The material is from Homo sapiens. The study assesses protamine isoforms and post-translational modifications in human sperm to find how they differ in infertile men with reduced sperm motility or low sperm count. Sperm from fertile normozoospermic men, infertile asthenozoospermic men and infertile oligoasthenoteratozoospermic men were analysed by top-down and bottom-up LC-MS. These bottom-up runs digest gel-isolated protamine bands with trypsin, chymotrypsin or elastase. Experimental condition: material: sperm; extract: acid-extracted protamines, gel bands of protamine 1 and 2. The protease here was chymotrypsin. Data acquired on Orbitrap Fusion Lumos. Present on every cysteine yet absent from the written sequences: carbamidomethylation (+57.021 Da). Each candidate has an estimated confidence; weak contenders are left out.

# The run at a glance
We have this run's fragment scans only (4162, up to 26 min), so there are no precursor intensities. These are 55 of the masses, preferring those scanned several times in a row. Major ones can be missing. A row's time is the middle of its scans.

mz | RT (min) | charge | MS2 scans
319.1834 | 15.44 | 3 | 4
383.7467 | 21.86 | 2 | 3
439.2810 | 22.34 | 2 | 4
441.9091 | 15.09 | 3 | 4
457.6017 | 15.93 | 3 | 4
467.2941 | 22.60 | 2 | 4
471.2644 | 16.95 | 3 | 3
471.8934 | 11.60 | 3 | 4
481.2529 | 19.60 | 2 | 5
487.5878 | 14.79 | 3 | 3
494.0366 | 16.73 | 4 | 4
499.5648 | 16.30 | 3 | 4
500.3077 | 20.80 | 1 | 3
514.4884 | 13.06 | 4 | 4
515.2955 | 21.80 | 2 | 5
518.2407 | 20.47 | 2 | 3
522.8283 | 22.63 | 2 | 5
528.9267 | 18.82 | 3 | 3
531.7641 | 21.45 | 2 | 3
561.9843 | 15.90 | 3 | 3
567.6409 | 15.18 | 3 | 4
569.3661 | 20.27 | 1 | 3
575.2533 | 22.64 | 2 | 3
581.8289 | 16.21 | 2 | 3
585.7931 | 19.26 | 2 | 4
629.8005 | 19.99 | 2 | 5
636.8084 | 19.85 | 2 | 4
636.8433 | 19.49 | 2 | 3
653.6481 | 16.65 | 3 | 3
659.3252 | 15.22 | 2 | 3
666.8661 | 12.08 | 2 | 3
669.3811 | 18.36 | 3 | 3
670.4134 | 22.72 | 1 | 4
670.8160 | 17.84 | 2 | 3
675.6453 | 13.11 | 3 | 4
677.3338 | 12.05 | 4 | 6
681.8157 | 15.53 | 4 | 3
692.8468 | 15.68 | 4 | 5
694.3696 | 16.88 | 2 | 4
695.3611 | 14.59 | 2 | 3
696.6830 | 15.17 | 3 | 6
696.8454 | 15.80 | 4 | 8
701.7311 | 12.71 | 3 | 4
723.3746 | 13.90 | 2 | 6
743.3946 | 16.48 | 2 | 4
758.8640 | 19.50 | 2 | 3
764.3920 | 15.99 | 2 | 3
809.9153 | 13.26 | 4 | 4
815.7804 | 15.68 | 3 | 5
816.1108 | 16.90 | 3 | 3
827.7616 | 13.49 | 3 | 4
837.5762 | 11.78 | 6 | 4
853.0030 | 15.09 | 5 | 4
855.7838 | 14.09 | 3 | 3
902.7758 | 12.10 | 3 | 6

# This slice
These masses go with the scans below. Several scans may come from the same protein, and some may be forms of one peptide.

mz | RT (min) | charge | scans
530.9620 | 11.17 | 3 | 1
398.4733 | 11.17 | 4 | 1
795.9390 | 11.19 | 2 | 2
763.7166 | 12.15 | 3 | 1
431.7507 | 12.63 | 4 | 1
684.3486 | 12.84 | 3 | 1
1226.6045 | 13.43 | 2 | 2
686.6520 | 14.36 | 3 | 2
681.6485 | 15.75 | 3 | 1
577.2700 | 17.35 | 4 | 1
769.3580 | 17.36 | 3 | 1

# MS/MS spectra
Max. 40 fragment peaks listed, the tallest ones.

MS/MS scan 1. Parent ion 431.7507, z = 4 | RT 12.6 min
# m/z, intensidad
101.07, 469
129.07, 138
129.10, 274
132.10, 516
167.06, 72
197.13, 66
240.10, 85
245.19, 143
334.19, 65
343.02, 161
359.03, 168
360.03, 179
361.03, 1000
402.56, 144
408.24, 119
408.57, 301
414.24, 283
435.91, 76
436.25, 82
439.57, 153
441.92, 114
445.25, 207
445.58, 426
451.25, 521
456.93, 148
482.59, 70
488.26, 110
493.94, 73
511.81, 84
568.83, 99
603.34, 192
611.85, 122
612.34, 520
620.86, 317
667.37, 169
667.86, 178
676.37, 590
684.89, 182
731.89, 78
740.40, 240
Peak labels:
| m/z | ion |
|---|---|
| 132.10 | y1 |
| 245.19 | y2 |
| 511.81 | b9++ |
| 568.83 | b11++ |
| 612.34 | b12++ |
| 408.57 | b12+++ |
| 676.37 | b13++ |
| 451.25 | b13+++ |
| 740.40 | b14++ |
| 493.94 | b14+++ |
| 603.34 | b12-H2O++ |
| 667.37 | b13-H2O++ |
| 667.86 | b13-NH3++ |
| 731.89 | b14-NH3++ |
| 101.07 | Imm-Q |
Best match: KATKSKQHLGGSQQLL
Conf.: highly likely, 90%
Other contenders: nothing close
From: Semenogelin-2 (SEMG2, Q02383)

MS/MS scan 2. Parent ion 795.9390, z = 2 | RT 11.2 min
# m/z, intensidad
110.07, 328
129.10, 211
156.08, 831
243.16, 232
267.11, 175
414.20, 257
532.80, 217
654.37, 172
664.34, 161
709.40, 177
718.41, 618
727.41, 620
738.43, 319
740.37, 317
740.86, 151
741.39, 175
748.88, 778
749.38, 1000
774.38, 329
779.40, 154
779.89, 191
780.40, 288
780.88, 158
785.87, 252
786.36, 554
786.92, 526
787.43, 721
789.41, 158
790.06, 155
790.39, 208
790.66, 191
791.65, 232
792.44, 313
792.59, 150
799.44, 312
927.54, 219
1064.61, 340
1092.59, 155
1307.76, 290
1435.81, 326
Peak labels:
| m/z | ion |
|---|---|
| 156.08 | y1 |
| 799.44 | y7 |
| 927.54 | y8 |
| 1064.61 | y9 |
| 532.80 | y9++ |
| 738.43 | y13++ |
| 414.20 | b4 |
| 664.34 | b6 |
| 792.44 | b7 |
| 1307.76 | b12 |
| 654.37 | b12++ |
| 1435.81 | b13 |
| 718.41 | b13++ |
| 267.11 | y2-NH3 |
| 709.40 | b13-H2O++ |
| 787.43 | parent-NH3++ |
| 110.07 | Imm-H |
Best match: DLNALHKATKSKQH
Conf.: almost certain, 99%
Other contenders: nothing close
From: Semenogelin-2 (SEMG2, Q02383)

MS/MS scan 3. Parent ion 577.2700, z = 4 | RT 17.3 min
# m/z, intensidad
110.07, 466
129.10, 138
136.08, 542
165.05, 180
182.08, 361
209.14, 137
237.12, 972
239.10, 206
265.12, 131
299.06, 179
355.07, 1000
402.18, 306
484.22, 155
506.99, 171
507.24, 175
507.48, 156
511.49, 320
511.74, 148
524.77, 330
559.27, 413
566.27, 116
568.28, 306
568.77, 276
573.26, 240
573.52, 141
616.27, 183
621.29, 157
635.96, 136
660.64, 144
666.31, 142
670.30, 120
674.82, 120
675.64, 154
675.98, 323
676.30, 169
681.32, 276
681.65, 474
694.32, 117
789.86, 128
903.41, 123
Peak labels:
| m/z | ion |
|---|---|
| 182.08 | y1 |
| 674.82 | y10++ |
| 903.41 | y14++ |
| 681.32 | y16+++ |
| 265.12 | b2 |
| 402.18 | b3 |
| 616.27 | b5 |
| 666.31 | b16+++ |
| 237.12 | a2 |
| 110.07 | Imm-H |
| 136.08 | Imm-Y |
| 681.65 | y16+++ 13C |
Best match: TYHVDINDHDWTRKSQQY
Conf.: highly likely, 90%
Other contenders: nothing close
From: Semenogelin-2 (SEMG2, Q02383)

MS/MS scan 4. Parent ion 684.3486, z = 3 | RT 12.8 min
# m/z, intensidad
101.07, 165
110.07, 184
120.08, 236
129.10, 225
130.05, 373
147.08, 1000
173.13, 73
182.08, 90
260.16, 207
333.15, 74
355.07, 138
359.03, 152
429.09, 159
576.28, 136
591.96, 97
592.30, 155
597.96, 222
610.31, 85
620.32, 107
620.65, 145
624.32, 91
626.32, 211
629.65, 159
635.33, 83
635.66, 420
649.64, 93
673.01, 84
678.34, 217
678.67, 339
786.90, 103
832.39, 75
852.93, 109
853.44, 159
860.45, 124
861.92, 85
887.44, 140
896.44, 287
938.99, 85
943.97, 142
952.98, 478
Peak labels:
| m/z | ion |
|---|---|
| 147.08 | y1 |
| 260.16 | y2 |
| 853.44 | y8 |
| 635.33 | y17+++ |
| 333.15 | b3 |
| 576.28 | b5 |
| 832.39 | b7 |
| 852.93 | b15++ |
| 896.44 | b16++ |
| 952.98 | b17++ |
| 130.05 | y1-NH3 |
| 887.44 | b16-H2O++ |
| 943.97 | b17-H2O++ |
| 678.34 | parent-H2O+++ |
| 678.67 | parent-NH3+++ |
| 101.07 | Imm-Q |
| 110.07 | Imm-H |
| 120.08 | Imm-F |
Best match: FGQKDQQHTKSKGSFSIQ
Conf.: highly likely, 90%
Other contenders: nothing close
From: Semenogelin-2 (SEMG2, Q02383)

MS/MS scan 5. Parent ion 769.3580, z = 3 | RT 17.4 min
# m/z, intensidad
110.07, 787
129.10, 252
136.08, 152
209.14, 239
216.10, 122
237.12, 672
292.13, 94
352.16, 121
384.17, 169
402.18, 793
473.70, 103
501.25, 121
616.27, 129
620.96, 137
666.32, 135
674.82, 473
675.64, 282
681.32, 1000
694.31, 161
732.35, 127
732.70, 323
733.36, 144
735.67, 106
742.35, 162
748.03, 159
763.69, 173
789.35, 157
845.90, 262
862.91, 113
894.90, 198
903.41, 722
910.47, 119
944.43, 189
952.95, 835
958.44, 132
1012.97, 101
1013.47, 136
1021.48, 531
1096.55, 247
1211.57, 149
Same neutral mass as scan 3, in a different charge state and at about the same time. The peaks in common include that scan's b3, b5, y10++, y14++ and y16+++.
Peak labels:
| m/z | ion |
|---|---|
| 910.47 | y7 |
| 1096.55 | y8 |
| 1211.57 | y9 |
| 674.82 | y10++ |
| 789.35 | y12++ |
| 845.90 | y13++ |
| 903.41 | y14++ |
| 952.95 | y15++ |
| 1021.48 | y16++ |
| 681.32 | y16+++ |
| 735.67 | y17+++ |
| 402.18 | b3 |
| 501.25 | b4 |
| 616.27 | b5 |
| 958.44 | b8 |
| 292.13 | y2-H2O |
| 666.32 | y10-NH3++ |
| 894.90 | y14-NH3++ |
| 944.43 | y15-NH3++ |
| 1012.97 | y16-NH3++ |
| 384.17 | b3-H2O |
| 237.12 | a2 |
| 763.69 | parent-NH3+++ |
| 216.10 | SQ internal |
| 352.16 | HVD internal |
| 110.07 | Imm-H |
| 136.08 | Imm-Y |
| 1013.47 | y16-NH3++ 13C |
Best match: TYHVDINDHDWTRKSQQY
Conf.: almost certain, 99%
Other contenders: nothing close
From: Semenogelin-2 (SEMG2, Q02383)

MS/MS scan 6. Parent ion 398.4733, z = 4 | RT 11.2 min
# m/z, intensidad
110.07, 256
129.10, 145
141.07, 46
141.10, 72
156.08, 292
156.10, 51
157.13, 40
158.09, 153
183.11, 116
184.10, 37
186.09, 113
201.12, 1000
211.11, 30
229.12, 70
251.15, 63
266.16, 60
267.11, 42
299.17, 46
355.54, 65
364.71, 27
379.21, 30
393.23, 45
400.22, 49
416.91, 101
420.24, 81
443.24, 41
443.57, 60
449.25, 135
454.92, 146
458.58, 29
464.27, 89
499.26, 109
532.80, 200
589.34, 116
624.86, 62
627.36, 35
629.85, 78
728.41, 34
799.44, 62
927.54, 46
The same neutral mass as scan 2, at another charge and at about the same time. Recurring here: that scan's y1, y7, y8 and y9++.
Peak labels:
| m/z | ion |
|---|---|
| 156.08 | y1 |
| 499.26 | y4 |
| 627.36 | y5 |
| 728.41 | y6 |
| 364.71 | y6++ |
| 799.44 | y7 |
| 400.22 | y7++ |
| 927.54 | y8 |
| 464.27 | y8++ |
| 532.80 | y9++ |
| 355.54 | y9+++ |
| 589.34 | y10++ |
| 393.23 | y10+++ |
| 624.86 | y11++ |
| 416.91 | y11+++ |
| 454.92 | y12+++ |
| 229.12 | b2 |
| 267.11 | y2-NH3 |
| 211.11 | b2-H2O |
| 201.12 | a2 |
| 158.09 | NA-CO internal |
| 186.09 | NA internal |
| 251.15 | LH internal |
| 266.16 | HK internal |
| 299.17 | LNA internal |
| 110.07 | Imm-H |
Best match: DLNALHKATKSKQH
Conf.: almost certain, 99%
Other contenders: nothing close
From: Semenogelin-2 (SEMG2, Q02383)

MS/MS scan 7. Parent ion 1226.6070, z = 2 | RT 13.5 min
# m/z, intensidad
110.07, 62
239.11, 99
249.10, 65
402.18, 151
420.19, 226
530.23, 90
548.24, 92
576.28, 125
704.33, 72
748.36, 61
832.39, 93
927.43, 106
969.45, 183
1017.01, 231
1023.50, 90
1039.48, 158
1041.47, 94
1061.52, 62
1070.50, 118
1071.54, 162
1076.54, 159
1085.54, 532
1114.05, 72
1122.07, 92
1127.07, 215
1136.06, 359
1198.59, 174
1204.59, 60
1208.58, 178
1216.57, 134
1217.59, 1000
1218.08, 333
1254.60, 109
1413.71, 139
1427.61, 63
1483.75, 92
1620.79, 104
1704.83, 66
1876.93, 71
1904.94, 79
Against scan 4, the neutral mass is about 401.18 Da heavier. Recurring here: that scan's b5 and b7. Shifted by that mass: that scan's y1 to 548.24 (y4 here), y8 to 1254.60 (y11 here).
Peak labels:
| m/z | ion |
|---|---|
| 420.19 | y3 |
| 548.24 | y4 |
| 748.36 | y6 |
| 1039.48 | y9 |
| 1254.60 | y11 |
| 1483.75 | y13 |
| 1620.79 | y14 |
| 1876.93 | y16 |
| 576.28 | b5 |
| 704.33 | b6 |
| 832.39 | b7 |
| 969.45 | b8 |
| 1070.50 | b9 |
| 1198.59 | b10 |
| 1413.71 | b12 |
| 1704.83 | b15 |
| 1904.94 | b17 |
| 1017.01 | b18++ |
| 1085.54 | b19++ |
| 1136.06 | b20++ |
| 402.18 | y3-H2O |
| 530.23 | y4-H2O |
| 1076.54 | b19-H2O++ |
| 1127.07 | b20-H2O++ |
| 1217.59 | parent-H2O++ |
| 1218.08 | parent-NH3++ |
| 239.11 | HT internal |
| 110.07 | Imm-H |
Best match: FGQKDQQHTKSKGSFSIQHTY
Conf.: almost certain, 99%
Other contenders: nothing close
From: Semenogelin-2 (SEMG2, Q02383)

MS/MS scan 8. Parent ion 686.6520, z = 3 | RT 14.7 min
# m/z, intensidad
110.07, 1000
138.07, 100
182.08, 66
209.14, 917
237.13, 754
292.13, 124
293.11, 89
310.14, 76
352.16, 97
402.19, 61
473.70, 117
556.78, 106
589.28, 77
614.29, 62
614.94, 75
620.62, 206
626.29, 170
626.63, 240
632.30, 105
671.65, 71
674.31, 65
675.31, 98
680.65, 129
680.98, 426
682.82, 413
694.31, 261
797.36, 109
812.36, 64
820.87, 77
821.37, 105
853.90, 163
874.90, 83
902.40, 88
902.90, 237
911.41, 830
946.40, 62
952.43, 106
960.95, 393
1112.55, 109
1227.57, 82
Peak labels:
| m/z | ion |
|---|---|
| 182.08 | y1 |
| 310.14 | y2 |
| 1112.55 | y8 |
| 556.78 | y8++ |
| 1227.57 | y9 |
| 614.29 | y9++ |
| 682.82 | y10++ |
| 797.36 | y12++ |
| 853.90 | y13++ |
| 911.41 | y14++ |
| 960.95 | y15++ |
| 237.13 | b2 |
| 352.16 | b3 |
| 694.31 | b6 |
| 946.40 | b8 |
| 473.70 | b8++ |
| 874.90 | b14++ |
| 292.13 | y2-H2O |
| 293.11 | y2-NH3 |
| 674.31 | y10-NH3++ |
| 902.40 | y14-H2O++ |
| 902.90 | y14-NH3++ |
| 952.43 | y15-NH3++ |
| 209.14 | a2 |
| 680.65 | parent-H2O+++ |
| 680.98 | parent-NH3+++ |
| 110.07 | Imm-H |
Best match: HVDINDHDW(ox)TRKSQQY
Conf.: more likely than not, 65%
Other contenders: nothing close
From: Semenogelin-2 (SEMG2, Q02383), if the peptide is right

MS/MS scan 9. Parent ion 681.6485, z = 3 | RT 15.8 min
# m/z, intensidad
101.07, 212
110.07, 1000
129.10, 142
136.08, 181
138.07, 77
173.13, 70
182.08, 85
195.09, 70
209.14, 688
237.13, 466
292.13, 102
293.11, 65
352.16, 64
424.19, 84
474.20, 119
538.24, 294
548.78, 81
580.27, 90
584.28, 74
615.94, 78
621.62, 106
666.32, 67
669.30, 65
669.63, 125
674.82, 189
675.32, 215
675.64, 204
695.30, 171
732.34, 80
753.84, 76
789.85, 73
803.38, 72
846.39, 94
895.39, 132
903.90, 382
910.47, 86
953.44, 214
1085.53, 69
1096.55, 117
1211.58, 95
Compared with scan 5, the neutral mass is about 263.13 Da lighter. The peaks in common include scan 5's y7, y8, y9 and y10++. Shifted by that mass: that scan's b8 to 695.30 (b6 here).
Peak labels:
| m/z | ion |
|---|---|
| 182.08 | y1 |
| 910.47 | y7 |
| 1096.55 | y8 |
| 548.78 | y8++ |
| 1211.58 | y9 |
| 674.82 | y10++ |
| 732.34 | y11++ |
| 789.85 | y12++ |
| 846.39 | y13++ |
| 903.90 | y14++ |
| 953.44 | y15++ |
| 237.13 | b2 |
| 352.16 | b3 |
| 580.27 | b5 |
| 695.30 | b6 |
| 474.20 | b8++ |
| 803.38 | b13++ |
| 292.13 | y2-H2O |
| 293.11 | y2-NH3 |
| 666.32 | y10-NH3++ |
| 895.39 | y14-NH3++ |
| 209.14 | a2 |
| 675.64 | parent-H2O+++ |
| 101.07 | Imm-Q |
| 110.07 | Imm-H |
| 136.08 | Imm-Y |
Best match: HVDIN(deam)DHDWTRKSQQY
Conf.: almost certain, 99%
Other contenders: nothing close
From: Semenogelin-2 (SEMG2, Q02383)

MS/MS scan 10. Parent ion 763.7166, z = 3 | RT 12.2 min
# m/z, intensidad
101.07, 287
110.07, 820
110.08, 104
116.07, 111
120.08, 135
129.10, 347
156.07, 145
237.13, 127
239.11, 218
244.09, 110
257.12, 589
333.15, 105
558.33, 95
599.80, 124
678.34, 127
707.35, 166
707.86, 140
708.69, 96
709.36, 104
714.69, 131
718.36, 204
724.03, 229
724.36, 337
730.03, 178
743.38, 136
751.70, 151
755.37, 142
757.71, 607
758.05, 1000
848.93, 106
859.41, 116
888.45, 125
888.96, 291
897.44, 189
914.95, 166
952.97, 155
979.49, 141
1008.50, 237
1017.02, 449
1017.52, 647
Compared with scan 4, the neutral mass is about 238.10 Da heavier. The peaks in common include scan 4's b3 and b17++. Shifted by that mass, divided by the ion's charge: scan 4's y17+++ to 714.69 (y19+++ here).
Peak labels:
| m/z | ion |
|---|---|
| 257.12 | y2 |
| 914.95 | y16++ |
| 714.69 | y19+++ |
| 333.15 | b3 |
| 599.80 | b10++ |
| 707.35 | b12++ |
| 952.97 | b17++ |
| 1017.02 | b18++ |
| 239.11 | y2-H2O |
| 859.41 | y8-NH3 |
| 848.93 | y15-NH3++ |
| 1008.50 | b18-NH3++ |
| 757.71 | parent-H2O+++ |
| 758.05 | parent-NH3+++ |
| 244.09 | DQ internal |
| 101.07 | Imm-Q |
| 110.07 | Imm-H |
| 120.08 | Imm-F |
| 1017.52 | b18++ 13C |
Best match: FGQKDQQHTKSKGSFSIQHT
Conf.: highly likely, 90%
Other contenders: nothing close
From: Semenogelin-2 (SEMG2, Q02383)

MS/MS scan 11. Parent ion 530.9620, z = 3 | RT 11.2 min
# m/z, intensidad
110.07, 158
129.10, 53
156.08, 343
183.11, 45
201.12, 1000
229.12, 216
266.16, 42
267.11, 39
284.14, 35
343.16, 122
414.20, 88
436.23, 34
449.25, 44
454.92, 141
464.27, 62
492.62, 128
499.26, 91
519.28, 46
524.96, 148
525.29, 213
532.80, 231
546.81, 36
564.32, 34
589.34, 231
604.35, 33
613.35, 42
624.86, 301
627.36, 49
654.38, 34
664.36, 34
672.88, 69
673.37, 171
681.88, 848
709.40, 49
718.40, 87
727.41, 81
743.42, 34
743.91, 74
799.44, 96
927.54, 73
Same neutral mass as scan 6, at another charge and at about the same time. Recurring here: scan 6's y5, y7, y8, y8++, y9++, y10++, y11++ and y12+++.
Peak labels:
| m/z | ion |
|---|---|
| 156.08 | y1 |
| 284.14 | y2 |
| 499.26 | y4 |
| 627.36 | y5 |
| 799.44 | y7 |
| 927.54 | y8 |
| 464.27 | y8++ |
| 532.80 | y9++ |
| 589.34 | y10++ |
| 624.86 | y11++ |
| 681.88 | y12++ |
| 454.92 | y12+++ |
| 492.62 | y13+++ |
| 229.12 | b2 |
| 343.16 | b3 |
| 414.20 | b4 |
| 546.81 | b10++ |
| 654.38 | b12++ |
| 718.40 | b13++ |
| 267.11 | y2-NH3 |
| 672.88 | y12-H2O++ |
| 673.37 | y12-NH3++ |
| 709.40 | b13-H2O++ |
| 201.12 | a2 |
| 524.96 | parent-H2O+++ |
| 525.29 | parent-NH3+++ |
| 266.16 | HK internal |
| 436.23 | NALH internal |
| 110.07 | Imm-H |
Best match: DLNALHKATKSKQH
Conf.: almost certain, 99%
Other contenders: nothing close
From: Semenogelin-2 (SEMG2, Q02383)

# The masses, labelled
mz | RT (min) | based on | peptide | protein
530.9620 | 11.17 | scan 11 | DLNALHKATKSKQH | SEMG2
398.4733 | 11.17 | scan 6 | DLNALHKATKSKQH | SEMG2
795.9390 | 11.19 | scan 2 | DLNALHKATKSKQH | SEMG2
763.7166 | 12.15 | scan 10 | FGQKDQQHTKSKGSFSIQHT | SEMG2
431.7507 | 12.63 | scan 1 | KATKSKQHLGGSQQLL | SEMG2
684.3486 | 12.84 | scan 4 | FGQKDQQHTKSKGSFSIQ | SEMG2
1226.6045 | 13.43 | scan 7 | FGQKDQQHTKSKGSFSIQHTY | SEMG2
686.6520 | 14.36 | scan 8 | HVDINDHDW(ox)TRKSQQY (uncertain) | SEMG2, if the peptide is right
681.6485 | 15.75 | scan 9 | HVDIN(deam)DHDWTRKSQQY | SEMG2
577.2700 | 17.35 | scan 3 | TYHVDINDHDWTRKSQQY | SEMG2
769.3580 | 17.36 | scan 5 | TYHVDINDHDWTRKSQQY | SEMG2

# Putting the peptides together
- Scans 1, 2, 3, 4, 5, 6, 7, 9, 10 and 11: 7 peptides of Semenogelin-2 (SEMG2, Q02383). These scans cover residues 49-107 of its 582 residues. Scan 8 may belong here too.